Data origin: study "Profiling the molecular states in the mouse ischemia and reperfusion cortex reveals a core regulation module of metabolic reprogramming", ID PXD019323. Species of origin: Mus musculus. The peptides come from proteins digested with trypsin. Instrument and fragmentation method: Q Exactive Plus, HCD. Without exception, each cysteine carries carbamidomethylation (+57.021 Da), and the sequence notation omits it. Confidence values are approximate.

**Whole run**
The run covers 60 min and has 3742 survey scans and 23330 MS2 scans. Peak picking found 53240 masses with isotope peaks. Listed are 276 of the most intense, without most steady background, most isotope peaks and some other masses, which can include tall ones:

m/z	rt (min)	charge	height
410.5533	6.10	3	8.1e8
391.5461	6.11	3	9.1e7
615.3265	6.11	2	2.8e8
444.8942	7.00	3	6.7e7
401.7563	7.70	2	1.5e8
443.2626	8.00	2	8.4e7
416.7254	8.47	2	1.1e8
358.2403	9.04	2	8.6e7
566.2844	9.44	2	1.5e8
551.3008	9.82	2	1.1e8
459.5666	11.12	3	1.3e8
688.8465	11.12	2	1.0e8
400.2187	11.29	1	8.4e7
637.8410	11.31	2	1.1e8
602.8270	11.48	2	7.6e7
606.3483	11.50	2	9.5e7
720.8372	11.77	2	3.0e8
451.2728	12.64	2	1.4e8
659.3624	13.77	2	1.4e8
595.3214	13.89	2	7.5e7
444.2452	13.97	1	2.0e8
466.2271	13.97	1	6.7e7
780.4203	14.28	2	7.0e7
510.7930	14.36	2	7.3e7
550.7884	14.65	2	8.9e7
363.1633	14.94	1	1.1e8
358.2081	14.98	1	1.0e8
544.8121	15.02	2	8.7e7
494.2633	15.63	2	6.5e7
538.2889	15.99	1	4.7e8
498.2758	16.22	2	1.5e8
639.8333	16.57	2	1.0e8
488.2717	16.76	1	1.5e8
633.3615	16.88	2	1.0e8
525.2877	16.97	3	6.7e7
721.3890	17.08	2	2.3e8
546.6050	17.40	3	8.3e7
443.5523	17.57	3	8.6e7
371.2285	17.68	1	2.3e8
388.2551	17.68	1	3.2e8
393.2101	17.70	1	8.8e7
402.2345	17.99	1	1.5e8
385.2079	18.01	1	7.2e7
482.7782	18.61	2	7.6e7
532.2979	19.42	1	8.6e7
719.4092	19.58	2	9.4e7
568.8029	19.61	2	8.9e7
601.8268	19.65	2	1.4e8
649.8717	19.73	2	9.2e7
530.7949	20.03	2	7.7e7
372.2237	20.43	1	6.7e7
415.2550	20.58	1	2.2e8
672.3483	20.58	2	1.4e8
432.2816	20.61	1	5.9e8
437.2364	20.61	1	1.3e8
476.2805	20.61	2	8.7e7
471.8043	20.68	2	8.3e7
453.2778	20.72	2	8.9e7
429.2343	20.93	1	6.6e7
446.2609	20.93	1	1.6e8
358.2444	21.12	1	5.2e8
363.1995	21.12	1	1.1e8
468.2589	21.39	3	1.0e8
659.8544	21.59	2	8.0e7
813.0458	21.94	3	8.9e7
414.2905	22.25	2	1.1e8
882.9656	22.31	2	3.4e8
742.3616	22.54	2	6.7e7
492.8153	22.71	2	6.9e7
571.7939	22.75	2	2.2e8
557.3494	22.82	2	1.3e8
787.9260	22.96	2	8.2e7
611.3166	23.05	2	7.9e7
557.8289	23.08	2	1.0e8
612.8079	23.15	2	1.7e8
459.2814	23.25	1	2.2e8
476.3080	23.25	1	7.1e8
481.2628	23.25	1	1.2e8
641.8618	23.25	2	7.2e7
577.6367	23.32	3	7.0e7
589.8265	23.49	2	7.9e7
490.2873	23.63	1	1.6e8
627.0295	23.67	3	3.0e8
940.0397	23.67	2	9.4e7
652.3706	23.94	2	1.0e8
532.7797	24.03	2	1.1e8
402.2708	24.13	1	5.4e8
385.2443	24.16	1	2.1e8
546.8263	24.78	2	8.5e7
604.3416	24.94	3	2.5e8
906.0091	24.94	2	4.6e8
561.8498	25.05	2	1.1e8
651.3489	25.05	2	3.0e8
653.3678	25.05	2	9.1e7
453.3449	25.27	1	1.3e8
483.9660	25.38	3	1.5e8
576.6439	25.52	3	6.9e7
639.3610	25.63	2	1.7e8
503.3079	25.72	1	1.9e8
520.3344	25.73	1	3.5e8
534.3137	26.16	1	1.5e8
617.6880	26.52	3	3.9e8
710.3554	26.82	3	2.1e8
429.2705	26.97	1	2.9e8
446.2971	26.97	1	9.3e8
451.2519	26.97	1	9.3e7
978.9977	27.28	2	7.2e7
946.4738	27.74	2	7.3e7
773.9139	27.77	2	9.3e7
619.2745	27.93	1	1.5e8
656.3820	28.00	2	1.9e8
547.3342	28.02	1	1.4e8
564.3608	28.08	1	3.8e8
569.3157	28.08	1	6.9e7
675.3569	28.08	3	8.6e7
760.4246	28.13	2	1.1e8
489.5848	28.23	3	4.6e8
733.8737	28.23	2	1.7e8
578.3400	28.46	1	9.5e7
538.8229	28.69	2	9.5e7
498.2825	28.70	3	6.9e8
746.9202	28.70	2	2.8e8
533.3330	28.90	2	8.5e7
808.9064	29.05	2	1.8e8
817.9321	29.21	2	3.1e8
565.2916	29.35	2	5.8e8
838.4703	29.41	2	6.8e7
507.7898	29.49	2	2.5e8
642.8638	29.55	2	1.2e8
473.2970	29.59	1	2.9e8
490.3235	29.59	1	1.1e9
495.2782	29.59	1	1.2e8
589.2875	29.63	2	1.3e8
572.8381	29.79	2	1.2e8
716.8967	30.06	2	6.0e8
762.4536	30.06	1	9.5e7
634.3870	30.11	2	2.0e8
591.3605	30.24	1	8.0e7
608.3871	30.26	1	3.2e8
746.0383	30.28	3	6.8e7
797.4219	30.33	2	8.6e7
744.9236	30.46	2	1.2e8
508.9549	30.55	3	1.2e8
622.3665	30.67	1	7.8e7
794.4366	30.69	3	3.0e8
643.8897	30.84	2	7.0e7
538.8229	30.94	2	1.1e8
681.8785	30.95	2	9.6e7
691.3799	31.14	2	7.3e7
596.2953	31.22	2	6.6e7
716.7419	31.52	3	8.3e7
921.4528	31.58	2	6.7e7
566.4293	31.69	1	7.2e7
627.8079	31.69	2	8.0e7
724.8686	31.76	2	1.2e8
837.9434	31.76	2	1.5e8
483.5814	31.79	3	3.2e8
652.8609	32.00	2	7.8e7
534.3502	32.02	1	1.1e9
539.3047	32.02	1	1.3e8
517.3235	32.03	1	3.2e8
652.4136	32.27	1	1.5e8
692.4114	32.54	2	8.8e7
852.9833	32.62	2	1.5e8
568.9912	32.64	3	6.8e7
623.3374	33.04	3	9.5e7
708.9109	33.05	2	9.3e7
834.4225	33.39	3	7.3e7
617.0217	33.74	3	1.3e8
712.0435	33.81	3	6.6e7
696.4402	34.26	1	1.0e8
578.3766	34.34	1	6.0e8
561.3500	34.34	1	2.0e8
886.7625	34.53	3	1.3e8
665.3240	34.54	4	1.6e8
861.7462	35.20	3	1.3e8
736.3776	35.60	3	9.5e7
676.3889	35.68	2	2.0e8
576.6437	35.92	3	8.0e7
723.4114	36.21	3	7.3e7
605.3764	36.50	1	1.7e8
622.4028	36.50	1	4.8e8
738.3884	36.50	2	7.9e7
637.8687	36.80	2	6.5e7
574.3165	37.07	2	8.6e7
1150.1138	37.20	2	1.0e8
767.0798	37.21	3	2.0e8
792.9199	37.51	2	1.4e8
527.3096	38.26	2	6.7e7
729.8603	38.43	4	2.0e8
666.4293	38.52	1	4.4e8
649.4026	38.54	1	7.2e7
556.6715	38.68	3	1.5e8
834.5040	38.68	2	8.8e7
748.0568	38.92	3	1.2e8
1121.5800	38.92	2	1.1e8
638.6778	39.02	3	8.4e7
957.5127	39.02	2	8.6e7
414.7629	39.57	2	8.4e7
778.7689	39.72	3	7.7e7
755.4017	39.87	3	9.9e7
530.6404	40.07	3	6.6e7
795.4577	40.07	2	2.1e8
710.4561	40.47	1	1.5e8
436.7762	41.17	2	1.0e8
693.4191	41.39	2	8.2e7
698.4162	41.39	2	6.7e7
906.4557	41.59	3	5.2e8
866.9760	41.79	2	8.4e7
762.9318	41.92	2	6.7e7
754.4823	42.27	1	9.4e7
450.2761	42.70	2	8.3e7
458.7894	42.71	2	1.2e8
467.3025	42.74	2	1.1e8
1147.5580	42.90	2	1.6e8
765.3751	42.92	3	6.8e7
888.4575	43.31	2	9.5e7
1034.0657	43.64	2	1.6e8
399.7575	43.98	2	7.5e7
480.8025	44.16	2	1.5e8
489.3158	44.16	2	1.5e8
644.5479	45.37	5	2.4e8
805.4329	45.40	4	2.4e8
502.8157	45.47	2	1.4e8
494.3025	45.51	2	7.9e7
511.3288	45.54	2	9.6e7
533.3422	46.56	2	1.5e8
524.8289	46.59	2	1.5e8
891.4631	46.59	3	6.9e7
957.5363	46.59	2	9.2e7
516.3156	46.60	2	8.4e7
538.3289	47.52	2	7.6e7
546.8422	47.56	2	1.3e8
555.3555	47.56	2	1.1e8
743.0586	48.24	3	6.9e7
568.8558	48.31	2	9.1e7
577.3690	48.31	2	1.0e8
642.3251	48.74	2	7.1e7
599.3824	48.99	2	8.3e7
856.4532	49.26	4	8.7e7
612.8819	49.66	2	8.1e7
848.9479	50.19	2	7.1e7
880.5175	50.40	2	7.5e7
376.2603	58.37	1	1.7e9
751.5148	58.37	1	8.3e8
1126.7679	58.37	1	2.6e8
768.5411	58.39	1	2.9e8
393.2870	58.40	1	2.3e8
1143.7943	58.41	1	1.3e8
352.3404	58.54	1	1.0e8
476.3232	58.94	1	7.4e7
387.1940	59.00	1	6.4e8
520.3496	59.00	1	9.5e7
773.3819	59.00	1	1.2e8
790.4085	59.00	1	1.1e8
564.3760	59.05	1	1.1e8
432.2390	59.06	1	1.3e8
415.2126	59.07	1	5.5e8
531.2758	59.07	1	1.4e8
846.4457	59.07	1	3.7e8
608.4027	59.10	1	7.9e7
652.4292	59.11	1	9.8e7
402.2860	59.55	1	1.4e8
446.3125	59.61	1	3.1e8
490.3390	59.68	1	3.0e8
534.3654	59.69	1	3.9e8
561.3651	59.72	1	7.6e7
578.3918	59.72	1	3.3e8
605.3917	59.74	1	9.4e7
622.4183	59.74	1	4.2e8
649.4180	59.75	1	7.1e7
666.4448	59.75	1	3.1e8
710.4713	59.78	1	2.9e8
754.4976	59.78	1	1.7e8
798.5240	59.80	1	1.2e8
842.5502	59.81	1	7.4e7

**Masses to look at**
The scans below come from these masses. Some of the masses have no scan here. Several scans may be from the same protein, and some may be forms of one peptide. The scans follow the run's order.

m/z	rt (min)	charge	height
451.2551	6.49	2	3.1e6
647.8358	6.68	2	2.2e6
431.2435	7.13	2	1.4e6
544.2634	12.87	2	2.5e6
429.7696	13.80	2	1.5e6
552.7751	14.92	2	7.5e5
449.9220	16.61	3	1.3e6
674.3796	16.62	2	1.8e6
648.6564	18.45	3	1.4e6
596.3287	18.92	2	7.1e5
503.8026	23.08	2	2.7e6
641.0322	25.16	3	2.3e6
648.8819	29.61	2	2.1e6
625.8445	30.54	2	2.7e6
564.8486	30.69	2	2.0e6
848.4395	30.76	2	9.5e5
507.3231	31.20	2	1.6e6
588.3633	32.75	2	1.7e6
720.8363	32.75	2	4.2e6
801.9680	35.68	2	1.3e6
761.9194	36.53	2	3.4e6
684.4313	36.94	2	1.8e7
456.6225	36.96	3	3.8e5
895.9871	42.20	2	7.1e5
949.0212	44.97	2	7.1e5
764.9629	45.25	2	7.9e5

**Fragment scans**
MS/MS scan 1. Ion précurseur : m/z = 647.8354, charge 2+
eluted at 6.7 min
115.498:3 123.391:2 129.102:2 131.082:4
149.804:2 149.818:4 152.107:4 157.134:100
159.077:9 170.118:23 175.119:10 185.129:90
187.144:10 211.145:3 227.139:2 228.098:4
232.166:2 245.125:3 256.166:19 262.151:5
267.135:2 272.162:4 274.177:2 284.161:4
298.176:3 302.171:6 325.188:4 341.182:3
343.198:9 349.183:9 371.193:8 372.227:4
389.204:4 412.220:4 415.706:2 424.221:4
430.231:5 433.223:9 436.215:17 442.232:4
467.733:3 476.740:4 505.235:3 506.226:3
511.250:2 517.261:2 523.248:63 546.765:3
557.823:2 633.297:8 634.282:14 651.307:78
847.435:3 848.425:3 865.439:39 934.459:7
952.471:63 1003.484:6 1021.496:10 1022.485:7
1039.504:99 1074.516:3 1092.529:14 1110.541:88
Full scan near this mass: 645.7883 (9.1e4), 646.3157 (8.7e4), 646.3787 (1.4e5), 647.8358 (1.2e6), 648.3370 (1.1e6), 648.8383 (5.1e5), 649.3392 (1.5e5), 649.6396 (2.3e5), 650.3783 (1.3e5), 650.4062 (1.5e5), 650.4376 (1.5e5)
Ion assignments: 131.082 (internal-AS-28), 157.134 (a2), 159.077 (internal-AS), 175.119 (y1), 185.129 (b2), 245.125 (y2-17), 256.166 (b3), 262.151 (y2), 272.162 (internal-LAS), 274.177 (internal-SK[hydroxyisobutyryl]-28), 284.161 (internal-SK[hydroxyisobutyryl]-18), 302.171 (internal-SK[hydroxyisobutyryl]), 325.188 (b4-18), 343.198 (b4), 349.183 (y3), 371.193 (internal-SSK[hydroxyisobutyryl]-18), 389.204 (internal-SSK[hydroxyisobutyryl]), 412.220 (b5-18), 424.221 (y7-18^2+), 430.231 (b5), 433.223 (y7^2+), 436.215 (y4), 467.733 (y8-18^2+), 476.740 (y8^2+), 505.235 (y5-18), 506.226 (y5-17), 511.250 (y9-18^2+), 517.261 (b10^2+), 523.248 (y5), 546.765 (y10-18^2+), 633.297 (y6-18), 634.282 (y6-17), 651.307 (y6), 847.435 (y7-18), 865.439 (y7), 934.459 (y8-18), 952.471 (y8), 1021.496 (y9-18), 1022.485 (y9-17), 1039.504 (y9), 1092.529 (y10-18), 1110.541 (y10)
Proposed peptide: ALASSK[hydroxyisobutyryl]QSSSSR
Estimated confidence: 0.90
Other contenders: none close

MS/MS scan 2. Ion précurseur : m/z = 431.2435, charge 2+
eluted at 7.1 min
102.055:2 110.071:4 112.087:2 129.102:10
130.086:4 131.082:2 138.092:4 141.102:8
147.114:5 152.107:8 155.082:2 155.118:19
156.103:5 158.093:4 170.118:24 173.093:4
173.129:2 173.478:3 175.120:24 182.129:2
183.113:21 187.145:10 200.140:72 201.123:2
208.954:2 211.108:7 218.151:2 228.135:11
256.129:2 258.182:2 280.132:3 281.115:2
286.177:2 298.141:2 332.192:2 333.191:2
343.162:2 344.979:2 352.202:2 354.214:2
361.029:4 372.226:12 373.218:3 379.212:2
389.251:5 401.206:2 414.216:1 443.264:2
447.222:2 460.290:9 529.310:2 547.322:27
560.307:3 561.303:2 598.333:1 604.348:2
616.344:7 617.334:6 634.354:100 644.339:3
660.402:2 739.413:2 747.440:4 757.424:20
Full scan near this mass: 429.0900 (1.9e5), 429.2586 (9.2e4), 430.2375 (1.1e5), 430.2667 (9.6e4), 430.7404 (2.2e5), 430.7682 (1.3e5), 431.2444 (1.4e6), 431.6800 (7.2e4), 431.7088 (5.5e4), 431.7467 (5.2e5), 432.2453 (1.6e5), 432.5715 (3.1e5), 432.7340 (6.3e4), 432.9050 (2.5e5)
Ion assignments: 112.087 (immonium R-17), 158.093 (y1-17), 173.129 (internal-LS-28), 175.120 (y1), 183.113 (internal-LS-18), 200.140 (a2), 201.123 (internal-LS), 211.108 (b2-17), 228.135 (b2), 258.182 (internal-AK[hydroxyisobutyryl]-28), 286.177 (internal-AK[hydroxyisobutyryl]), 298.141 (b3-17), 372.226 (y2-17), 389.251 (y2), 443.264 (y3-17), 460.290 (y3), 529.310 (y4-18), 547.322 (y4), 616.344 (y5-18), 634.354 (y5), 747.440 (y6)
Proposed peptide: NLSSAK[hydroxyisobutyryl]R
Estimated confidence: 0.90
Other contenders: none close

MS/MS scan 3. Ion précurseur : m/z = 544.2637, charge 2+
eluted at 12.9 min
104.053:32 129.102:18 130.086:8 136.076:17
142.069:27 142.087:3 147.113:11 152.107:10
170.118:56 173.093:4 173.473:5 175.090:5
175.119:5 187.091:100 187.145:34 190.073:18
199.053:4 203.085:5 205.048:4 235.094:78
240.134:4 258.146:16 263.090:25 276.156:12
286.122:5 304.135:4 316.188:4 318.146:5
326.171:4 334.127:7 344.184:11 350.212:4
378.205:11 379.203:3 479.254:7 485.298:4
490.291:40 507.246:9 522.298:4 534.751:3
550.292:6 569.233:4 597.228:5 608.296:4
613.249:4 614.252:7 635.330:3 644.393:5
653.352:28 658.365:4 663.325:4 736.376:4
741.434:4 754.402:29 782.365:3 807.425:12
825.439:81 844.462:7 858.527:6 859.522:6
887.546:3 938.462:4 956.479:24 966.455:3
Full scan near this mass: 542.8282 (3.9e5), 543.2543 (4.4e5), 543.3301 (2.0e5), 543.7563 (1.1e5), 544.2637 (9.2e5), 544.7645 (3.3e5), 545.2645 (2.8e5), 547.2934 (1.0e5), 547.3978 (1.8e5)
Ion assignments: 104.053 (immonium M), 129.102 (y1-18), 130.086 (y1-17), 136.076 (immonium Y), 147.113 (y1), 173.093 (internal-AT), 175.090 (internal-MA-28), 203.085 (internal-MA), 235.094 (a2), 258.146 (y2-18), 263.090 (b2), 276.156 (y2), 286.122 (internal-MAT-18), 304.135 (internal-MAT), 316.188 (internal-K[hydroxyisobutyryl]E-28), 326.171 (internal-K[hydroxyisobutyryl]E-18), 334.127 (b3), 344.184 (internal-K[hydroxyisobutyryl]E), 350.212 (internal-YK[hydroxyisobutyryl]-28), 378.205 (internal-YK[hydroxyisobutyryl]), 479.254 (internal-TYK[hydroxyisobutyryl]), 490.291 (y3), 507.246 (internal-YK[hydroxyisobutyryl]E), 550.292 (internal-ATYK[hydroxyisobutyryl]), 608.296 (internal-TYK[hydroxyisobutyryl]E), 653.352 (y4), 754.402 (y5), 807.425 (y6-18), 825.439 (y6), 938.462 (y7-18), 956.479 (y7)
Proposed peptide: MMATYK[hydroxyisobutyryl]EK
Estimated confidence: 0.90
Other contenders: none close

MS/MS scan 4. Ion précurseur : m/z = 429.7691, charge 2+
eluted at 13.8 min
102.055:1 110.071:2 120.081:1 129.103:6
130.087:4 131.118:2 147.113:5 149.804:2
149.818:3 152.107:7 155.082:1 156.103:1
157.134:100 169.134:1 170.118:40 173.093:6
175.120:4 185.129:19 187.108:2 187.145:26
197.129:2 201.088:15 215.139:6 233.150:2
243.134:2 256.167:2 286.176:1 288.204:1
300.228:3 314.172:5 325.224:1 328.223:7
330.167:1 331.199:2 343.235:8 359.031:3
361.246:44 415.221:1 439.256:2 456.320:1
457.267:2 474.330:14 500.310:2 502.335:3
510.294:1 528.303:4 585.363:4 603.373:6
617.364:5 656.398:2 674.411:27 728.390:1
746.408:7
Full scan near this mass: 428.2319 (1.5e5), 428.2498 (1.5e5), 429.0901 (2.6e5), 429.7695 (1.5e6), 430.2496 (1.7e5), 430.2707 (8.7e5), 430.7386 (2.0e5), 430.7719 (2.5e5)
Ion assignments: 102.055 (immonium E), 129.103 (y1-18), 130.087 (y1-17), 147.113 (y1), 157.134 (a2), 173.093 (internal-AE-28), 185.129 (b2), 201.088 (internal-AE), 215.139 (internal-EI-28), 243.134 (internal-EI), 256.167 (b3), 300.228 (internal-IK[hydroxyisobutyryl]-28), 314.172 (internal-IAE), 328.223 (internal-IK[hydroxyisobutyryl]), 343.235 (y2-18), 361.246 (y2), 439.256 (internal-EIK[hydroxyisobutyryl]-18), 456.320 (y3-18), 457.267 (internal-EIK[hydroxyisobutyryl]), 474.330 (y3), 528.303 (internal-AEIK[hydroxyisobutyryl]), 585.363 (y4-18), 603.373 (y4), 656.398 (y5-18), 674.411 (y5)
Proposed peptide: AIAEIK[hydroxyisobutyryl]K
Estimated confidence: 0.90
Other contenders: none close

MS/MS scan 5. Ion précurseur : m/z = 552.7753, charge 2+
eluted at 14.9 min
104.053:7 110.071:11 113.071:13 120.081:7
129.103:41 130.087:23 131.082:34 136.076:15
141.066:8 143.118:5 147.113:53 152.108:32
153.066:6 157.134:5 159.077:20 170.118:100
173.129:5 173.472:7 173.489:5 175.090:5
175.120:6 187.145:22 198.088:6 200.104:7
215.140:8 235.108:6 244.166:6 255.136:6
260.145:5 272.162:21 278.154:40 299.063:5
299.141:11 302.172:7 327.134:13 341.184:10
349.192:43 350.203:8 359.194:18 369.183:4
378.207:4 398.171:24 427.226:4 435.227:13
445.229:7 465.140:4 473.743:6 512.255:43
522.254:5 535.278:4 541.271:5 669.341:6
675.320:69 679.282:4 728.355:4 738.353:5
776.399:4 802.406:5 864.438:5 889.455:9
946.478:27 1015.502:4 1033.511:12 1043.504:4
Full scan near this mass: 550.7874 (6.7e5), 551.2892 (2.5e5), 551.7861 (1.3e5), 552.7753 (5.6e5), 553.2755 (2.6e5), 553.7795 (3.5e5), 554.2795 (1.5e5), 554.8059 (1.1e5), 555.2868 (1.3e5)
Ion assignments: 104.053 (immonium M), 129.103 (y1-18), 130.087 (y1-17), 131.082 (a2), 136.076 (immonium Y), 141.066 (b2-18), 147.113 (y1), 159.077 (b2), 198.088 (b3-18), 235.108 (internal-YA), 244.166 (internal-GK[hydroxyisobutyryl]-28), 260.145 (y2-18), 272.162 (internal-GK[hydroxyisobutyryl]), 278.154 (y2), 299.141 (internal-YY-28), 327.134 (internal-YY), 341.184 (internal-SGK[hydroxyisobutyryl]-18), 349.192 (y3), 359.194 (internal-SGK[hydroxyisobutyryl]), 378.207 (internal-K[hydroxyisobutyryl]Y), 398.171 (internal-YYA), 435.227 (internal-GK[hydroxyisobutyryl]Y), 445.229 (y6^2+), 473.743 (y7^2+), 512.255 (y4), 522.254 (internal-SGK[hydroxyisobutyryl]Y), 541.271 (internal-K[hydroxyisobutyryl]YY), 675.320 (y5), 738.353 (b6-18), 889.455 (y6), 946.478 (y7), 1015.502 (y8-18), 1033.511 (y8)
Proposed peptide: ASGK[hydroxyisobutyryl]YYAMK
Estimated confidence: 0.90
Other contenders: none close

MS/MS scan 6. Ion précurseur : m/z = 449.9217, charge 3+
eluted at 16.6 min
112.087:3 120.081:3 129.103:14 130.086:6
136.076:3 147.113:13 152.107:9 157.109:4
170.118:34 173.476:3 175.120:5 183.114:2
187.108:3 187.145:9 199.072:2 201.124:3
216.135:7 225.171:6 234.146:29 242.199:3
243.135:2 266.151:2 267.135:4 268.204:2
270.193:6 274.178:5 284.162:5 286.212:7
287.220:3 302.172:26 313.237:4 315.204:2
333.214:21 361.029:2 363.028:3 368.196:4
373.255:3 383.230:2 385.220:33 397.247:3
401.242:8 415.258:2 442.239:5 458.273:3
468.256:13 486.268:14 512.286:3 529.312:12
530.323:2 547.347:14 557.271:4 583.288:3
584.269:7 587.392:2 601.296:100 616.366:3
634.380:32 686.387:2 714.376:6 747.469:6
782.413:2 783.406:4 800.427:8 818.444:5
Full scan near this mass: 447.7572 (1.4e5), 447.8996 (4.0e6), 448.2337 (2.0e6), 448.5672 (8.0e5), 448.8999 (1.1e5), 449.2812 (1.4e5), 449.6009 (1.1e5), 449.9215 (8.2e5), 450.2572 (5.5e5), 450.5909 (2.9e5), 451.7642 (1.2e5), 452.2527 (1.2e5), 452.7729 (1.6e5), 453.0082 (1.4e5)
Ion assignments: 112.087 (immonium R-17), 129.103 (y1-18), 130.086 (y1-17), 147.113 (y1), 183.114 (internal-LS-18), 187.108 (internal-VS), 201.124 (internal-LS), 216.135 (y2-18), 234.146 (y2), 242.199 (a2), 270.193 (b2), 274.178 (y4^2+), 284.162 (internal-SK[hydroxyisobutyryl]-18), 302.172 (internal-SK[hydroxyisobutyryl]), 315.204 (y3-18), 333.214 (y3), 368.196 (b3-17), 383.230 (internal-SK[hydroxyisobutyryl]V-18), 385.220 (b3), 397.247 (internal-LSK[hydroxyisobutyryl]-18), 401.242 (internal-SK[hydroxyisobutyryl]V), 415.258 (internal-LSK[hydroxyisobutyryl]), 458.273 (a4), 468.256 (b4-18), 486.268 (b4), 530.323 (y4-17), 547.347 (y4), 583.288 (b5-18), 584.269 (b5-17), 601.296 (b5), 616.366 (y5-18), 634.380 (y5), 686.387 (a6), 714.376 (b6), 747.469 (y6), 783.406 (b7-18)
Proposed peptide: RIDTDLSK[hydroxyisobutyryl]VSK
Estimated confidence: 0.90
Other contenders: none close

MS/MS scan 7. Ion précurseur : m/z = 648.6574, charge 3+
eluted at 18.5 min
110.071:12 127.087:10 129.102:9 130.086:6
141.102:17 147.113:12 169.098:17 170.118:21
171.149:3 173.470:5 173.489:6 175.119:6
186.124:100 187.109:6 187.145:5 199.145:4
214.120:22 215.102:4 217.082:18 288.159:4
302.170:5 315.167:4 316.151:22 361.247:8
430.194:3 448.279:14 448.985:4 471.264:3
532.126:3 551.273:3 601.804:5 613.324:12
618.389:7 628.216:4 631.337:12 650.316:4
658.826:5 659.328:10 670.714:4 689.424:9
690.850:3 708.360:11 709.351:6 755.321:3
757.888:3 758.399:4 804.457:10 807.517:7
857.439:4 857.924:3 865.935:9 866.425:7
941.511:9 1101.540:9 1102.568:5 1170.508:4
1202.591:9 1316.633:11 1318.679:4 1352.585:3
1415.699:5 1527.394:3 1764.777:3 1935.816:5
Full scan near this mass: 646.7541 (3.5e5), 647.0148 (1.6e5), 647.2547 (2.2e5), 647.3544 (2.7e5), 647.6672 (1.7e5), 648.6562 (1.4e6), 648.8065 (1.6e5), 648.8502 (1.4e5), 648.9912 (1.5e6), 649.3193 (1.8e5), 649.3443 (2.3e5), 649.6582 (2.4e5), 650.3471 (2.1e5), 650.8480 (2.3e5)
Ion assignments: 110.071 (immonium H), 129.102 (y1-18), 130.086 (y1-17), 147.113 (y1), 171.149 (internal-VV-28), 186.124 (a2), 187.109 (internal-DV-28), 199.145 (internal-VV), 214.120 (b2), 215.102 (internal-DV), 217.082 (internal-TD), 302.170 (internal-SK[hydroxyisobutyryl]), 315.167 (b3), 316.151 (internal-VTD), 361.247 (y2), 430.194 (b4), 448.279 (y3), 471.264 (y8^2+), 551.273 (y9^2+), 601.804 (y10^2+), 618.389 (y5), 650.316 (y11-17^2+), 658.826 (y11^2+), 689.424 (y6), 708.360 (y12^2+), 757.888 (y13^2+), 804.457 (y7), 865.935 (y15^2+), 941.511 (y8), 1101.540 (y9), 1202.591 (y10), 1316.633 (y11), 1415.699 (y12)
Proposed peptide: NVTDVVNTCHDAGISK[hydroxyisobutyryl]K
Estimated confidence: 0.90
Other contenders: none close

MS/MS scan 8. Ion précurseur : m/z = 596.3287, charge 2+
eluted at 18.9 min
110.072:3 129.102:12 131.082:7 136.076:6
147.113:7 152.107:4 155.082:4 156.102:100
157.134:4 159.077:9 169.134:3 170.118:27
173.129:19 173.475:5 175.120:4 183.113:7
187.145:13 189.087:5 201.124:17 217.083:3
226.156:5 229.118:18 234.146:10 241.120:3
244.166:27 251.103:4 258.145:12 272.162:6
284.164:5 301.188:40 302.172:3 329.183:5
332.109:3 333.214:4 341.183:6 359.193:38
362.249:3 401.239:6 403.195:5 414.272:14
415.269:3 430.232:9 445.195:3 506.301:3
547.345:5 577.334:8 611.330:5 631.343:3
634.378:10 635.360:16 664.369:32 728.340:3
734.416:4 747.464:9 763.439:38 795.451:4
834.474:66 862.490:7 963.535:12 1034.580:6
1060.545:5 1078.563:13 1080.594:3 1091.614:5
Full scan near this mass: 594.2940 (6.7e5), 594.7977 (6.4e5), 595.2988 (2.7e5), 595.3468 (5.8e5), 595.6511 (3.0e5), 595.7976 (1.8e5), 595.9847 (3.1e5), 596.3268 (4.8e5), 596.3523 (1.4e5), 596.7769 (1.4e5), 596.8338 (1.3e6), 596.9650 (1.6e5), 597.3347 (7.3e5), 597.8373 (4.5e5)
Against scan 6, the neutral mass is about 156.10 Da lighter. The peaks in common include scan 6's y1, y2, y3, y4, y5 and y6. Moved by the same mass: that scan's b3 to 229.118 (b2 here), b5 to 445.195 (b4 here).
Ion assignments: 129.102 (y1-18), 147.113 (y1), 201.124 (a2), 229.118 (b2), 234.146 (y2), 302.172 (a3), 333.214 (y3), 445.195 (b4), 547.345 (y4), 634.378 (y5), 747.464 (y6), 862.490 (y7), 963.535 (y8), 1060.545 (y9-18), 1078.563 (y9)
Proposed peptide: IDTDLSK[hydroxyisobutyryl]VSK
Estimated confidence: 0.90
Other contenders: none close

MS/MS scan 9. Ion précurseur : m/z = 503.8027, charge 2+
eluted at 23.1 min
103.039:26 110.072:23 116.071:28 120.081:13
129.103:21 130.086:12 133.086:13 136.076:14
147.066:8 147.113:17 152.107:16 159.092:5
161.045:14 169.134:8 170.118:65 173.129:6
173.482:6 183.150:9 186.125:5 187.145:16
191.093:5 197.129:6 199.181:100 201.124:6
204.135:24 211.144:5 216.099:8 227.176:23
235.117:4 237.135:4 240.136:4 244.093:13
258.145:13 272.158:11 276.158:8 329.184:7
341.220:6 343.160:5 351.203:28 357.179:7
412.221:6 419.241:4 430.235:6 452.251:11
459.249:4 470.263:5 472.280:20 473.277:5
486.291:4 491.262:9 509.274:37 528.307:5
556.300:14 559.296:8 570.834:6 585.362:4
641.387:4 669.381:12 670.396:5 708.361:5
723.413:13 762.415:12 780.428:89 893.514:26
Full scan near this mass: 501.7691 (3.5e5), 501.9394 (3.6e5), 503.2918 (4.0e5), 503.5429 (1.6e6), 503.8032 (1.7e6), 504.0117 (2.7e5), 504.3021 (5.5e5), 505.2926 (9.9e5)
Ion assignments: 120.081 (immonium F), 129.103 (y1-18), 130.086 (y1-17), 147.113 (y1), 186.125 (y2-18), 199.181 (a2), 204.135 (y2), 227.176 (b2), 329.184 (internal-GK[hydroxyisobutyryl]G), 351.203 (y3), 452.251 (y4), 491.262 (y5-18), 509.274 (y5), 723.413 (y6), 762.415 (y7-18), 780.428 (y7), 893.514 (y8)
Proposed peptide: LLGK[hydroxyisobutyryl]GTFGK
Estimated confidence: 0.90
Other contenders: none close

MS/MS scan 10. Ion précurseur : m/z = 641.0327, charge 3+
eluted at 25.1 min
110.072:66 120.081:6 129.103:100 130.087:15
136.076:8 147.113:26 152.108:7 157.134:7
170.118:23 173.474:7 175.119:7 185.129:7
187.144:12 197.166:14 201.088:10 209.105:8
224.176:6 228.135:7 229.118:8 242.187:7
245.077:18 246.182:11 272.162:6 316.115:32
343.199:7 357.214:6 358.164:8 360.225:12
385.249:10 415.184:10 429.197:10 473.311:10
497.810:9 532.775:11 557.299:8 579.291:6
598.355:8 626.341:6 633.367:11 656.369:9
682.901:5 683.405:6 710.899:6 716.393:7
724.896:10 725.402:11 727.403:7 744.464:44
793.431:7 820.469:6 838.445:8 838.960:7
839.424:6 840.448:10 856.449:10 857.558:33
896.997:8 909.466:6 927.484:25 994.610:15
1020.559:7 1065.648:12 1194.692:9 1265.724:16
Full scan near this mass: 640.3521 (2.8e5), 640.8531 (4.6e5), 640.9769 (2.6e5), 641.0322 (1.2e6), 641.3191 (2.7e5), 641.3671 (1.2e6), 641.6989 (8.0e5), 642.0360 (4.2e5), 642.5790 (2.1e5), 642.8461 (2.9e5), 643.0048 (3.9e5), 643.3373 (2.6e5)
Ion assignments: 110.072 (immonium H), 129.103 (y1-18), 130.087 (y1-17), 147.113 (y1), 201.088 (internal-EA), 209.105 (internal-AH), 224.176 (b2-18), 228.135 (internal-LN), 229.118 (internal-LD), 242.187 (b2), 245.077 (internal-DE), 246.182 (y2), 272.162 (internal-GK[hydroxyisobutyryl]), 316.115 (internal-DEA), 343.199 (y3-17), 357.214 (b3), 358.164 (internal-LDE), 360.225 (y3), 385.249 (internal-LGK[hydroxyisobutyryl]), 415.184 (internal-DEAV), 473.311 (y4), 497.810 (y8^2+), 532.775 (b10^2+), 557.299 (b5), 633.367 (y11^2+), 656.369 (b6), 682.901 (y12^2+), 683.405 (y12^2+ isotope), 716.393 (b13-17^2+), 724.896 (b13^2+), 725.402 (b13^2+ isotope), 727.403 (b7), 744.464 (y6), 839.424 (b8-17), 840.448 (y15^2+), 856.449 (b8), 857.558 (y7), 896.997 (y16^2+), 909.466 (b9-18), 927.484 (b9), 994.610 (y8), 1065.648 (y9), 1194.692 (y10), 1265.724 (y11)
Proposed peptide: KLDEAVAEAHLGK[hydroxyisobutyryl]LNVK
Estimated confidence: 0.90
Other contenders: none close

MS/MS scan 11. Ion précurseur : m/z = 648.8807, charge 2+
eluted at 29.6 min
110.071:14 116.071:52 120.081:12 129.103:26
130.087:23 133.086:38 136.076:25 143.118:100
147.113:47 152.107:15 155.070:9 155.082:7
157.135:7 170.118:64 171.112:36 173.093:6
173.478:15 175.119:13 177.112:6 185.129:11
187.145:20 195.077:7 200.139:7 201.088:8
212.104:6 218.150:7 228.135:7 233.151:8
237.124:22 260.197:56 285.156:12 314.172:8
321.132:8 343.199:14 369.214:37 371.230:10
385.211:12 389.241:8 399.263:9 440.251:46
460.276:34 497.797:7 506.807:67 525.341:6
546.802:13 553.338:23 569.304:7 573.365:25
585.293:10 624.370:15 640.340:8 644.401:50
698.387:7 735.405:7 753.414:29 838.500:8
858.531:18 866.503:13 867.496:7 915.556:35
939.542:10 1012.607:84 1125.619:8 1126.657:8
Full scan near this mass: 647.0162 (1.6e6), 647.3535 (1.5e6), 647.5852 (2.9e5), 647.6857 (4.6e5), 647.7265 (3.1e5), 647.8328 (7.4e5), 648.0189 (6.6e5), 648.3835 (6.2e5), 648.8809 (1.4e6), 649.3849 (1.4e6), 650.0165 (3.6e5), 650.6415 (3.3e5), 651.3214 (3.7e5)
Ion assignments: 129.103 (y1-18), 130.087 (y1-17), 143.118 (a2), 147.113 (y1), 155.082 (internal-PG), 157.135 (internal-AI-28), 171.112 (b2), 173.093 (internal-AE-28), 185.129 (internal-AI), 200.139 (internal-LN-28), 201.088 (internal-AE), 212.104 (internal-NP), 228.135 (internal-LN), 260.197 (y2), 285.156 (b3), 314.172 (internal-IAE), 343.199 (internal-GK[hydroxyisobutyryl]A), 369.214 (internal-PGK[hydroxyisobutyryl]), 371.230 (y3-18), 385.211 (internal-AIAE), 389.241 (y3), 399.263 (internal-K[hydroxyisobutyryl]AI), 440.251 (internal-PGK[hydroxyisobutyryl]A), 460.276 (y4), 497.797 (y9-18^2+), 506.807 (y9^2+), 553.338 (internal-PGK[hydroxyisobutyryl]AI), 573.365 (y5), 624.370 (internal-PGK[hydroxyisobutyryl]AIA), 644.401 (y6), 858.531 (y7), 915.556 (y8), 1012.607 (y9), 1126.657 (y10)
Proposed peptide: GLNPGK[hydroxyisobutyryl]AIAEIK
Estimated confidence: 0.90
Other contenders: none close

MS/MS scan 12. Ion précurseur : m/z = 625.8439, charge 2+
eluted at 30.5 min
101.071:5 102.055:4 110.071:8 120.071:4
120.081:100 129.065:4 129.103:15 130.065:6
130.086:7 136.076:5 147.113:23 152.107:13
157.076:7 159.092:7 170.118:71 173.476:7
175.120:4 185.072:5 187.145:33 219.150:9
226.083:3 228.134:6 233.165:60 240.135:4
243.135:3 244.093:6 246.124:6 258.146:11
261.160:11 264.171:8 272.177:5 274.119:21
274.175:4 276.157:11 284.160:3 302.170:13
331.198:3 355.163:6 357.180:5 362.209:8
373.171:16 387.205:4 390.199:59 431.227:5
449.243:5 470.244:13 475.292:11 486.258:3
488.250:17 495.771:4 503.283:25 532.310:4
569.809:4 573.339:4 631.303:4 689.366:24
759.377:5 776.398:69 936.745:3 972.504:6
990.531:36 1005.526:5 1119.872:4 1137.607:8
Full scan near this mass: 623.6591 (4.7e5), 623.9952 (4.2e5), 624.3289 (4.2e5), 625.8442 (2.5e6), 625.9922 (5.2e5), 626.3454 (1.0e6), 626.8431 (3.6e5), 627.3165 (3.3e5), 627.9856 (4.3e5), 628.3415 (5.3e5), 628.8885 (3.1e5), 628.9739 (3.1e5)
Ion assignments: 102.055 (immonium E), 120.081 (immonium F), 129.103 (y1-18), 130.086 (y1-17), 147.113 (y1), 159.092 (immonium W), 226.083 (internal-NE-18), 228.134 (internal-IN), 233.165 (a2), 243.135 (y4-18^2+), 244.093 (internal-NE), 246.124 (internal-SW-28), 258.146 (y2-18), 261.160 (b2), 274.119 (internal-SW), 276.157 (y2), 284.160 (internal-K[hydroxyisobutyryl]S-18), 302.170 (internal-K[hydroxyisobutyryl]S), 357.180 (internal-INE), 362.209 (internal-FK[hydroxyisobutyryl]), 373.171 (y3-17), 387.205 (internal-SWI), 390.199 (y3), 449.243 (internal-FK[hydroxyisobutyryl]S), 470.244 (internal-K[hydroxyisobutyryl]SW-18), 475.292 (b3), 486.258 (y4-17), 488.250 (internal-K[hydroxyisobutyryl]SW), 495.771 (y7^2+), 503.283 (y4), 689.366 (y5), 759.377 (y6-17), 776.398 (y6), 972.504 (y7-18), 990.531 (y7), 1137.607 (y8)
Proposed peptide: LFK[hydroxyisobutyryl]SWINEK
Estimated confidence: 0.90
Other contenders: none close

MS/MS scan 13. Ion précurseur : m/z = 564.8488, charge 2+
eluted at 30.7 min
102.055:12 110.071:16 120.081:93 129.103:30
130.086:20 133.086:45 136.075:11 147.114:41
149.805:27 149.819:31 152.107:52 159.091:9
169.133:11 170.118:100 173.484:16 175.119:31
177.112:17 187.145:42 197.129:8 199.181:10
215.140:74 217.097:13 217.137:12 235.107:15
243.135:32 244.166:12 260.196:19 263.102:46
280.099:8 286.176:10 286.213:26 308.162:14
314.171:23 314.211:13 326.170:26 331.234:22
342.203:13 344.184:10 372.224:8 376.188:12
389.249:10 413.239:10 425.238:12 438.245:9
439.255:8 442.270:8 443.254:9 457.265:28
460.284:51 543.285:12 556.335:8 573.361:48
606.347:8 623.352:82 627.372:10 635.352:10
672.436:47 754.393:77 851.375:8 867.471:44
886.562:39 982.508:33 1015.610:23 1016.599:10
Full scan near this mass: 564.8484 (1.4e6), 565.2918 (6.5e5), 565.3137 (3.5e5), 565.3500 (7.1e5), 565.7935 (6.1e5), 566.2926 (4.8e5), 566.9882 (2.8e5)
Ion assignments: 102.055 (immonium E), 129.103 (y1-18), 130.086 (y1-17), 147.114 (y1), 215.140 (a2), 243.135 (b2), 260.196 (y2), 314.171 (internal-LEA), 314.211 (y3-17), 331.234 (y3), 342.203 (internal-VLE), 413.239 (internal-VLEA), 439.255 (b3-18), 442.270 (y4-18), 443.254 (y4-17), 457.265 (b3), 460.284 (y4), 556.335 (b4), 573.361 (y5), 672.436 (y6), 886.562 (y7), 1015.610 (y8)
Proposed peptide: LEK[hydroxyisobutyryl]VLEALK
Estimated confidence: 0.90
Other contenders: none close

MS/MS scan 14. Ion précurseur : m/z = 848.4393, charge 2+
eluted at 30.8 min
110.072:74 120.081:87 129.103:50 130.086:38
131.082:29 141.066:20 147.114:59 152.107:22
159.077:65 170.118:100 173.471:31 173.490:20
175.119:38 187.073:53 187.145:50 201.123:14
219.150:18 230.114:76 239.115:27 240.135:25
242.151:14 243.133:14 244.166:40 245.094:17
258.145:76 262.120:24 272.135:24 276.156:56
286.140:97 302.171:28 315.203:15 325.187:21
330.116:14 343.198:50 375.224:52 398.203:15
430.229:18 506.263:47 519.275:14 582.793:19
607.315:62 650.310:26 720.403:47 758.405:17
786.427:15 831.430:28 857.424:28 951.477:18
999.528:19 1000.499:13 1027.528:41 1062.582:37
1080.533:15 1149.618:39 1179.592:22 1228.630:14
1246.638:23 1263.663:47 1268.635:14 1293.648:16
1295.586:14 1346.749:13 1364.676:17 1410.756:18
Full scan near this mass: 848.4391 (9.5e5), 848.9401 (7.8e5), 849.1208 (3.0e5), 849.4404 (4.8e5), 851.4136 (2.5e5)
Ion assignments: 120.081 (immonium F), 129.103 (y1-18), 130.086 (y1-17), 147.114 (y1), 159.077 (a2), 187.073 (b2), 242.151 (internal-QL), 258.145 (a3), 262.120 (internal-FN), 276.156 (y2), 286.140 (b3), 302.171 (internal-SK[hydroxyisobutyryl]), 315.203 (internal-K[hydroxyisobutyryl]Q-28), 343.198 (internal-K[hydroxyisobutyryl]Q), 375.224 (y3), 430.229 (internal-SK[hydroxyisobutyryl]Q), 506.263 (y4), 607.315 (y5), 720.403 (y6), 831.430 (y7-17), 1062.582 (y8), 1149.618 (y9), 1246.638 (y10-17), 1263.663 (y10), 1410.756 (y11)
Proposed peptide: ADVFNSK[hydroxyisobutyryl]QLTMVEK
Estimated confidence: 0.90
Other contenders: none close

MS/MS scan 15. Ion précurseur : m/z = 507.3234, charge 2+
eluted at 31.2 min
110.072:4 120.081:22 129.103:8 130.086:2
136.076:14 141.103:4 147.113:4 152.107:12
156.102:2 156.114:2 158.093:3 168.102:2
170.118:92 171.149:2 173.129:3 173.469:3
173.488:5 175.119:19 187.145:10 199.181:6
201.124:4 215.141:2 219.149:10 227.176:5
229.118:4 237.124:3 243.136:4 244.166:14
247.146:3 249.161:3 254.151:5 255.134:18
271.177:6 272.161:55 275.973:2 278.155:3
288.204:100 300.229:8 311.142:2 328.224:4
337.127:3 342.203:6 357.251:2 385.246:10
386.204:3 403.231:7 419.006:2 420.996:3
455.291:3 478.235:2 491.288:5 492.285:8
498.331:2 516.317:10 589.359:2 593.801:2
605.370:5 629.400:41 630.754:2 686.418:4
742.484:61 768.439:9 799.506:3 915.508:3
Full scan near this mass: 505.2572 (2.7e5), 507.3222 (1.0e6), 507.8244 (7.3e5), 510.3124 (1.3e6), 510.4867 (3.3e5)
Ion assignments: 158.093 (y1-17), 175.119 (y1), 199.181 (internal-IL-28), 201.124 (internal-ID-28), 227.176 (internal-IL), 229.118 (internal-ID), 244.166 (a2), 254.151 (b2-18), 255.134 (b2-17), 271.177 (y2-17), 272.161 (b2), 288.204 (y2), 300.229 (internal-K[hydroxyisobutyryl]I-28), 328.224 (internal-K[hydroxyisobutyryl]I), 342.203 (internal-LID), 357.251 (a3), 385.246 (b3), 386.204 (y3-17), 403.231 (y3), 455.291 (internal-ILID), 498.331 (b4), 516.317 (y4), 629.400 (y5), 742.484 (y6)
Proposed peptide: GK[hydroxyisobutyryl]ILIDIR
Estimated confidence: 0.90
Other contenders: none close

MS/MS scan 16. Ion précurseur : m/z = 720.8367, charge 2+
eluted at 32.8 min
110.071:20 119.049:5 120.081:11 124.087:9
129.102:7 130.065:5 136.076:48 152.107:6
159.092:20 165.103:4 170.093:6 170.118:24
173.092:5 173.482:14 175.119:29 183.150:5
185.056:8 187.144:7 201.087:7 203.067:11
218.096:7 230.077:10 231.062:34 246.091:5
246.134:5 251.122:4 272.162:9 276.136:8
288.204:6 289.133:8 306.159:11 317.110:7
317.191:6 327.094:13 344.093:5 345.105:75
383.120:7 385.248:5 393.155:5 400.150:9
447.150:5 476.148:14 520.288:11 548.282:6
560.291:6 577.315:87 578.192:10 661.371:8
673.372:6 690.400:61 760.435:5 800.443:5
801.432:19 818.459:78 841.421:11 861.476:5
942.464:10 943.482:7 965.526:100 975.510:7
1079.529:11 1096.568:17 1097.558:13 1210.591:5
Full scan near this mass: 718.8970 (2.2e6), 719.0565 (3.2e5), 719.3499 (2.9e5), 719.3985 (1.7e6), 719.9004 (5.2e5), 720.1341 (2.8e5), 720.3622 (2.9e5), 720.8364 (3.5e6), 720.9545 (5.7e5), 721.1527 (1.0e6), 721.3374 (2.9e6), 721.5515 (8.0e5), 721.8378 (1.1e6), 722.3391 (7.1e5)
Ion assignments: 120.081 (immonium F), 175.119 (y1), 203.067 (a2), 218.096 (internal-NM-28), 230.077 (internal-DN), 231.062 (b2), 246.091 (internal-NM), 272.162 (internal-GK[hydroxyisobutyryl]), 276.136 (internal-FQ), 289.133 (y2-17), 306.159 (y2), 317.110 (a3), 327.094 (b3-18), 345.105 (b3), 385.248 (internal-IGK[hydroxyisobutyryl]), 476.148 (b4), 520.288 (y3), 560.291 (y4-17), 577.315 (y4), 673.372 (y5-17), 690.400 (y5), 801.432 (y6-17), 818.459 (y6), 965.526 (y7), 1096.568 (y8)
Proposed peptide: DDNMFQIGK[hydroxyisobutyryl]MR
Estimated confidence: 0.90
Other contenders: none close

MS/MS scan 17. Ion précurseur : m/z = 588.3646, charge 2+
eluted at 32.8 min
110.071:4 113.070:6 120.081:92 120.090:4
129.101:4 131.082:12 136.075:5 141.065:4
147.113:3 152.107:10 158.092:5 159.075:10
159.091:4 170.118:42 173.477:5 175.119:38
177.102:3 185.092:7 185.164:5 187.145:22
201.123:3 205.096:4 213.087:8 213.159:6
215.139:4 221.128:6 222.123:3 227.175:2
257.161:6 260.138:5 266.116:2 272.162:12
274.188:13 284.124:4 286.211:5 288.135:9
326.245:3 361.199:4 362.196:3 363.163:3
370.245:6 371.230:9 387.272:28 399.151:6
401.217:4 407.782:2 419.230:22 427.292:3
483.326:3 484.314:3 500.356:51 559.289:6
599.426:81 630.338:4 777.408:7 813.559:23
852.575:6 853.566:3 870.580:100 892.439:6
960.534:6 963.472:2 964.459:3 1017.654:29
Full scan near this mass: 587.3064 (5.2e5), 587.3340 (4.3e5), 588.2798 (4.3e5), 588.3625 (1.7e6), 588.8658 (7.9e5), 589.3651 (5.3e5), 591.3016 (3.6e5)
Ion assignments: 120.081 (immonium F), 131.082 (a2), 141.065 (b2-18), 158.092 (y1-17), 159.075 (b2), 175.119 (y1), 177.102 (internal-FG-28), 185.164 (internal-VI-28), 205.096 (internal-FG), 213.159 (internal-VI), 227.175 (internal-IL), 257.161 (y2-17), 272.162 (internal-GK[hydroxyisobutyryl]), 274.188 (y2), 288.135 (b3-18), 326.245 (internal-VIL), 363.163 (b4), 370.245 (y3-17), 371.230 (internal-GK[hydroxyisobutyryl]V), 387.272 (y3), 419.230 (internal-FGK[hydroxyisobutyryl]), 427.292 (internal-K[hydroxyisobutyryl]VI), 483.326 (y4-17), 484.314 (internal-GK[hydroxyisobutyryl]VI), 500.356 (y4), 559.289 (b5-18), 599.426 (y5), 813.559 (y6), 870.580 (y7), 1017.654 (y8)
Proposed peptide: GTFGK[hydroxyisobutyryl]VILVR
Estimated confidence: 0.90
Other contenders: none close

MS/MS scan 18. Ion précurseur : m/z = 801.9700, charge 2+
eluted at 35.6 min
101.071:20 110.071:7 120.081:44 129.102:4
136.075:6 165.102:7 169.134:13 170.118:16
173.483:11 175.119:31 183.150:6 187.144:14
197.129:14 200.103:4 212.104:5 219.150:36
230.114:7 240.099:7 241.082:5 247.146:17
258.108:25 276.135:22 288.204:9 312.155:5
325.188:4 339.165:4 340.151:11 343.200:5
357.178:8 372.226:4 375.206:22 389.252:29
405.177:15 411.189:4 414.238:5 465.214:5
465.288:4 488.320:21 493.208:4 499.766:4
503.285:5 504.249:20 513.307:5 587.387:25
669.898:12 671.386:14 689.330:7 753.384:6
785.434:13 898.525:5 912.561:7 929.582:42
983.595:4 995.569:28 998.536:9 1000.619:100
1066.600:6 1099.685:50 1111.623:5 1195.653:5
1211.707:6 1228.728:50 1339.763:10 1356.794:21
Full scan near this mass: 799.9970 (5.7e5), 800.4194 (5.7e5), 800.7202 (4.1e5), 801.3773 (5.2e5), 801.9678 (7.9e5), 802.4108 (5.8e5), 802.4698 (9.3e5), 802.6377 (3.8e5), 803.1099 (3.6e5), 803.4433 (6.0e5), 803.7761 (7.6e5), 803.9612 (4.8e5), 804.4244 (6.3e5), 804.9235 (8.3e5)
Ion assignments: 101.071 (immonium Q), 120.081 (immonium F), 175.119 (y1), 200.103 (internal-AQ), 219.150 (a2), 230.114 (internal-QE-28), 240.099 (internal-QE-18), 247.146 (b2), 258.108 (internal-QE), 276.135 (internal-FQ), 288.204 (y2), 339.165 (internal-QEV-18), 343.200 (internal-QK[hydroxyisobutyryl]), 357.178 (internal-QEV), 372.226 (y3-17), 375.206 (b3), 389.252 (y3), 405.177 (internal-FQE), 414.238 (internal-AQK[hydroxyisobutyryl]), 465.288 (y7^2+), 488.320 (y4), 499.766 (b8-18^2+), 504.249 (b4), 513.307 (internal-VAQK[hydroxyisobutyryl]), 587.387 (y5), 669.898 (y11-18^2+), 912.561 (y7-17), 929.582 (y7), 983.595 (y8-17), 998.536 (b8-18), 1000.619 (y8), 1099.685 (y9), 1211.707 (y10-17), 1228.728 (y10), 1339.763 (y11-17), 1356.794 (y11)
Proposed peptide: VFQEVAQK[hydroxyisobutyryl]VVTLR
Estimated confidence: 0.90
Other contenders: none close

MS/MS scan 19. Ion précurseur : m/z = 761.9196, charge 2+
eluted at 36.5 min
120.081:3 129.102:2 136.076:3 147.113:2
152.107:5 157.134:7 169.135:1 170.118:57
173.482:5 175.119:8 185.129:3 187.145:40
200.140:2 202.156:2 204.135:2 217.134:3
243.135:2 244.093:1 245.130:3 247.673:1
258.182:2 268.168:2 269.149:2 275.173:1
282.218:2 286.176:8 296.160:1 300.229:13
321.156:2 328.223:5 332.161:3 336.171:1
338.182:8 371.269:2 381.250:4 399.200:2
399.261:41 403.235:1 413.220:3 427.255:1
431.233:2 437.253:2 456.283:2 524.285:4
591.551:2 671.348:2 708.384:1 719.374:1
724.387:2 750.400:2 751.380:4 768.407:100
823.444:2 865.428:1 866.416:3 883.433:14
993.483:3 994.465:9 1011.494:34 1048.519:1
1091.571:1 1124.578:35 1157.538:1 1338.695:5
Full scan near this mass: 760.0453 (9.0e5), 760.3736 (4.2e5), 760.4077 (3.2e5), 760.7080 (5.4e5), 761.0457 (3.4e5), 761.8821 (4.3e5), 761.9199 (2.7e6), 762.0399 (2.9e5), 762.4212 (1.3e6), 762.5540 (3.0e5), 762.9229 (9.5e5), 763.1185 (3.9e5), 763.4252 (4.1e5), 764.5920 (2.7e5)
Ion assignments: 120.081 (immonium F), 136.076 (immonium Y), 157.134 (a2), 175.119 (y1), 185.129 (b2), 217.134 (internal-PF-28), 244.093 (internal-QD), 245.130 (internal-PF), 258.182 (internal-AK[hydroxyisobutyryl]-28), 286.176 (internal-AK[hydroxyisobutyryl]), 300.229 (internal-K[hydroxyisobutyryl]L-28), 321.156 (y2-17), 328.223 (internal-K[hydroxyisobutyryl]L), 332.161 (internal-PFS), 338.182 (y2), 371.269 (a3), 381.250 (b3-18), 399.261 (b3), 431.233 (internal-PFSV), 437.253 (y3), 456.283 (internal-K[hydroxyisobutyryl]LQ), 524.285 (y4), 671.348 (y5), 750.400 (y6-18), 751.380 (y6-17), 768.407 (y6), 865.428 (y7-18), 866.416 (y7-17), 883.433 (y7), 993.483 (y8-18), 994.465 (y8-17), 1011.494 (y8), 1124.578 (y9), 1338.695 (y10)
Proposed peptide: LAK[hydroxyisobutyryl]LQDPFSVYR
Estimated confidence: 0.90
Other contenders: none close

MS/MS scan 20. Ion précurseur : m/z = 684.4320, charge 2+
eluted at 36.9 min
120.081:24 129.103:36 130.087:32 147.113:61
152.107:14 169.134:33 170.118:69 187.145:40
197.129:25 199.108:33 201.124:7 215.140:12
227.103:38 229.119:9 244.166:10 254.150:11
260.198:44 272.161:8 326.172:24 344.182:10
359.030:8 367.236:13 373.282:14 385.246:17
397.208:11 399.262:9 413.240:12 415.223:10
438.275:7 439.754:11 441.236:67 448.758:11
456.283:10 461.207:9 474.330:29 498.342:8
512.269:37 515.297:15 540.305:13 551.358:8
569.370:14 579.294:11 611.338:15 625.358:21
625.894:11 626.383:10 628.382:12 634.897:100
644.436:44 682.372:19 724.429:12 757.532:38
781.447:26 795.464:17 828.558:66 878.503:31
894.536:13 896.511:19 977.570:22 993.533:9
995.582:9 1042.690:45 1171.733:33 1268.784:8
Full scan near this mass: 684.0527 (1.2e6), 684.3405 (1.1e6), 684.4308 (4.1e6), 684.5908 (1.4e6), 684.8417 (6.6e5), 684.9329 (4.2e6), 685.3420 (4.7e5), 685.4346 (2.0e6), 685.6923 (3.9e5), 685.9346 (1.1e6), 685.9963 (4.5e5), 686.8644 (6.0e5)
Ion assignments: 129.103 (y1-18), 130.087 (y1-17), 147.113 (y1), 169.134 (a2), 187.145 (internal-IT-28), 197.129 (b2), 199.108 (internal-PE-28), 215.140 (internal-IT), 227.103 (internal-PE), 254.150 (internal-GIT-18), 260.198 (y2), 272.161 (internal-GIT), 326.172 (b3), 344.182 (internal-EK[hydroxyisobutyryl]), 373.282 (y3), 385.246 (internal-LGIT), 397.208 (internal-EK[hydroxyisobutyryl]A-18), 399.262 (internal-K[hydroxyisobutyryl]AL), 415.223 (internal-EK[hydroxyisobutyryl]A), 441.236 (internal-PEK[hydroxyisobutyryl]), 456.283 (internal-K[hydroxyisobutyryl]ALG), 474.330 (y4), 512.269 (internal-PEK[hydroxyisobutyryl]A), 540.305 (b4), 611.338 (b5), 625.358 (internal-PEK[hydroxyisobutyryl]AL), 625.894 (y11-18^2+), 626.383 (y11-17^2+), 634.897 (y11^2+), 644.436 (y6), 724.429 (b6), 781.447 (b7), 828.558 (y8), 894.536 (b8), 977.570 (b9-18), 995.582 (b9), 1042.690 (y9), 1171.733 (y10), 1268.784 (y11)
Proposed peptide: VPEK[hydroxyisobutyryl]ALGITLIK
Estimated confidence: 0.90
Other contenders: none close

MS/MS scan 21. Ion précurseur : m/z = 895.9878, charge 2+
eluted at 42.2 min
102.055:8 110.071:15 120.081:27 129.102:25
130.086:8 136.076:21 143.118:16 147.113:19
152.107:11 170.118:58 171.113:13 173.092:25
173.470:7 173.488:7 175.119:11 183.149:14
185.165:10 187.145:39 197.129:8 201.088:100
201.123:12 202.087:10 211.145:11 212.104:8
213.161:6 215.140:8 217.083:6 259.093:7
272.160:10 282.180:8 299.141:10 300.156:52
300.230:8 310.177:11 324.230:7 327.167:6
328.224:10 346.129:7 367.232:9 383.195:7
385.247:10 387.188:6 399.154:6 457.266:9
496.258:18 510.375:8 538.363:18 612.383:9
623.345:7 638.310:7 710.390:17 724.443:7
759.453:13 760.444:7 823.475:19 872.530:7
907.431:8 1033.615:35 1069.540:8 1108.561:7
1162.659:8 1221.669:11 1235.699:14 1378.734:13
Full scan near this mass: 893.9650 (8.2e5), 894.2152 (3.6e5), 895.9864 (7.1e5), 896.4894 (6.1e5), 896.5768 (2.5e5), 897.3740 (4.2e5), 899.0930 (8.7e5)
Ion assignments: 102.055 (immonium E), 129.102 (y1-18), 130.086 (y1-17), 136.076 (immonium Y), 147.113 (y1), 173.092 (a2), 201.088 (b2), 272.160 (a3), 300.156 (b3), 310.177 (y2), 324.230 (internal-PIL), 346.129 (internal-SEE), 496.258 (y3), 538.363 (internal-PILK[hydroxyisobutyryl]), 710.390 (y4), 724.443 (internal-PILK[hydroxyisobutyryl]W), 823.475 (y5), 1033.615 (y7), 1162.659 (y8), 1378.734 (y10)
Proposed peptide: AEVLSEEPILK[hydroxyisobutyryl]WYK
Estimated confidence: 0.90
Other contenders: none close

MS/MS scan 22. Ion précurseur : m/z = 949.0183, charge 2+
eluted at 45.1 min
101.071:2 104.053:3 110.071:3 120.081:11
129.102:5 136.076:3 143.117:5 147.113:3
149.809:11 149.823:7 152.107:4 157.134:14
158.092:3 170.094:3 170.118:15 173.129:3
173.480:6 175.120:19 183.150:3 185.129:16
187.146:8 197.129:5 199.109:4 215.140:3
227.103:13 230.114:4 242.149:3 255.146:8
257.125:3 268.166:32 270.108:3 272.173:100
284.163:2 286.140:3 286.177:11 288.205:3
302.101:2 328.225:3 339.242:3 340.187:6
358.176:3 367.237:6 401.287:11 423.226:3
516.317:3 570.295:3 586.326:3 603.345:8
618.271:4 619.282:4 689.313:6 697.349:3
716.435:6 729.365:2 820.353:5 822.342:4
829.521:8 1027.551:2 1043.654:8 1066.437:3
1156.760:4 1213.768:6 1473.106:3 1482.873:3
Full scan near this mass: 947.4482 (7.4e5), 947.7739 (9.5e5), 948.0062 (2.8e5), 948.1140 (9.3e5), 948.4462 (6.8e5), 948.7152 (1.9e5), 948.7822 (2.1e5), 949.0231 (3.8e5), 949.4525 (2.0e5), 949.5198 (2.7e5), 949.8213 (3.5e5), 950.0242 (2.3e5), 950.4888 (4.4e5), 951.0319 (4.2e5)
Ion assignments: 143.117 (a2), 158.092 (y1-17), 175.120 (y1), 286.140 (b3), 288.205 (y2), 401.287 (y3), 516.317 (y4), 586.326 (y5-17), 603.345 (y5), 716.435 (y6), 829.521 (y7), 1043.654 (y8), 1213.768 (y10), 1482.873 (y13)
Proposed peptide: GIDEGPDGLK[hydroxyisobutyryl]LISDIIR
Estimated confidence: 0.90
Other contenders: none close

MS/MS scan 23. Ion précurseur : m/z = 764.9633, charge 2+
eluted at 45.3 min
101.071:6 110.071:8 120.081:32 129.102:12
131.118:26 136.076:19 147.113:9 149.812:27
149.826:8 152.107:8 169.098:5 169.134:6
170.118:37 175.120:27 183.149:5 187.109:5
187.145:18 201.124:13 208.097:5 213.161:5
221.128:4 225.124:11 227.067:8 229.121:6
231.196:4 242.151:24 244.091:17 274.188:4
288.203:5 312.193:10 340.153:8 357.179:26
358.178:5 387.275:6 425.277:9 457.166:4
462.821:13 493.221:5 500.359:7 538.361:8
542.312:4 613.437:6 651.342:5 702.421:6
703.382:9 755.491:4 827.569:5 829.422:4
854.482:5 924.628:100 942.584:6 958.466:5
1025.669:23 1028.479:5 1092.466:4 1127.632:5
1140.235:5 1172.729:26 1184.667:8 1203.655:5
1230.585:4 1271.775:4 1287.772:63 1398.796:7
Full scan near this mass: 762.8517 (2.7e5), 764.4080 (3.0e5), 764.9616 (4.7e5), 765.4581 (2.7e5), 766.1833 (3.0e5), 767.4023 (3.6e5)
Ion assignments: 101.071 (immonium Q), 120.081 (immonium F), 175.120 (y1), 213.161 (internal-LV), 225.124 (b2-17), 242.151 (b2), 244.091 (internal-QD), 274.188 (y2), 312.193 (internal-PK[hydroxyisobutyryl]), 340.153 (b3-17), 357.179 (b3), 387.275 (y3), 425.277 (internal-PK[hydroxyisobutyryl]L), 462.821 (y7^2+), 500.359 (y4), 538.361 (internal-PK[hydroxyisobutyryl]LL), 613.437 (y5), 827.569 (y6), 924.628 (y7), 1025.669 (y8), 1172.729 (y9), 1287.772 (y10), 1398.796 (y11-17)
Proposed peptide: IQDFTPK[hydroxyisobutyryl]LLLVR
Estimated confidence: 0.90
Other contenders: none close

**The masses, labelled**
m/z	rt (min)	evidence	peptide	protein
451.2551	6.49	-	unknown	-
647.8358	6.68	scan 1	ALASSK[hydroxyisobutyryl]QSSSSR	Sub1
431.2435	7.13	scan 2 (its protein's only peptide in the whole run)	NLSSAK[hydroxyisobutyryl]R	Arhgap26 (rests on one peptide)
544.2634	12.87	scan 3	MMATYK[hydroxyisobutyryl]EK	Sdhb
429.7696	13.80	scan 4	AIAEIK[hydroxyisobutyryl]K	Sdhb (or a close relative)
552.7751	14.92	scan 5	ASGK[hydroxyisobutyryl]YYAMK	Akt3
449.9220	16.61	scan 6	RIDTDLSK[hydroxyisobutyryl]VSK	Sdhb
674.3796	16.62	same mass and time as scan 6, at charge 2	RIDTDLSK[hydroxyisobutyryl]VSK	Sdhb
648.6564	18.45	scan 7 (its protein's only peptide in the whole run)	NVTDVVNTCHDAGISK[hydroxyisobutyryl]K	Rtcb (rests on one peptide)
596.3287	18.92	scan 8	IDTDLSK[hydroxyisobutyryl]VSK	Sdhb
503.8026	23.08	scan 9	LLGK[hydroxyisobutyryl]GTFGK	Akt3 (or a close relative)
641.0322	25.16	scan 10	KLDEAVAEAHLGK[hydroxyisobutyryl]LNVK	Ahcy
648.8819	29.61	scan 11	GLNPGK[hydroxyisobutyryl]AIAEIK	Sdhb
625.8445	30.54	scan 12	LFK[hydroxyisobutyryl]SWINEK	Bzw1
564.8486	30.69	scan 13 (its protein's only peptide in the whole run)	LEK[hydroxyisobutyryl]VLEALK	Exog (rests on one peptide)
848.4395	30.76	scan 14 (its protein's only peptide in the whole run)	ADVFNSK[hydroxyisobutyryl]QLTMVEK	Chm (rests on one peptide)
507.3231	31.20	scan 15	GK[hydroxyisobutyryl]ILIDIR	Sub1
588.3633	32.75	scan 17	GTFGK[hydroxyisobutyryl]VILVR	Akt3 (or a close relative)
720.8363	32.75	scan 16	DDNMFQIGK[hydroxyisobutyryl]MR	Sub1
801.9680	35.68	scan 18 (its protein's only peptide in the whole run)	VFQEVAQK[hydroxyisobutyryl]VVTLR	Agap2 (rests on one peptide)
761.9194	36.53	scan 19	LAK[hydroxyisobutyryl]LQDPFSVYR	Sdhb
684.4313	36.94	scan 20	VPEK[hydroxyisobutyryl]ALGITLIK	Gpd1l
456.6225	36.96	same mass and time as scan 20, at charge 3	VPEK[hydroxyisobutyryl]ALGITLIK	Gpd1l
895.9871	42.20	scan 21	AEVLSEEPILK[hydroxyisobutyryl]WYK	Bzw1
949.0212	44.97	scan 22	GIDEGPDGLK[hydroxyisobutyryl]LISDIIR	Gpd1l
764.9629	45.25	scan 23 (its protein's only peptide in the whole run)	IQDFTPK[hydroxyisobutyryl]LLLVR	Fhip2a (rests on one peptide)

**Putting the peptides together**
- Scans 1, 15 and 16: 3 peptides of Activated RNA polymerase II transcriptional coactivator p15 (Sub1, P11031). These scans cover residues 48-70 and 79-86 of its 127 residues.
- Scans 3, 4, 6, 8, 11 and 19: 6 peptides of Succinate dehydrogenase [ubiquinone] iron-sulfur subunit, mitochondrial (Sdhb, Q9CQA3). These scans cover residues 118-128, 233-244 and 258-278 of its 282 residues. 1 of the peptides could also come from a close relative.
- Scans 5, 9 and 17: 3 peptides of RAC-gamma serine/threonine-protein kinase (Akt3, Q9WUA6). These scans cover residues 153-166 and 169-177 of its 479 residues. 2 of the peptides could also come from a close relative.
- Scans 12 and 21: 2 peptides of eIF5-mimic protein 2 (Bzw1, Q9CQC6). These scans cover residues 189-197 and 369-382 of its 419 residues.
- Scans 20 and 22: 2 peptides of Glycerol-3-phosphate dehydrogenase 1-like protein (Gpd1l, Q3ULJ0). These scans cover residues 111-139 of its 351 residues.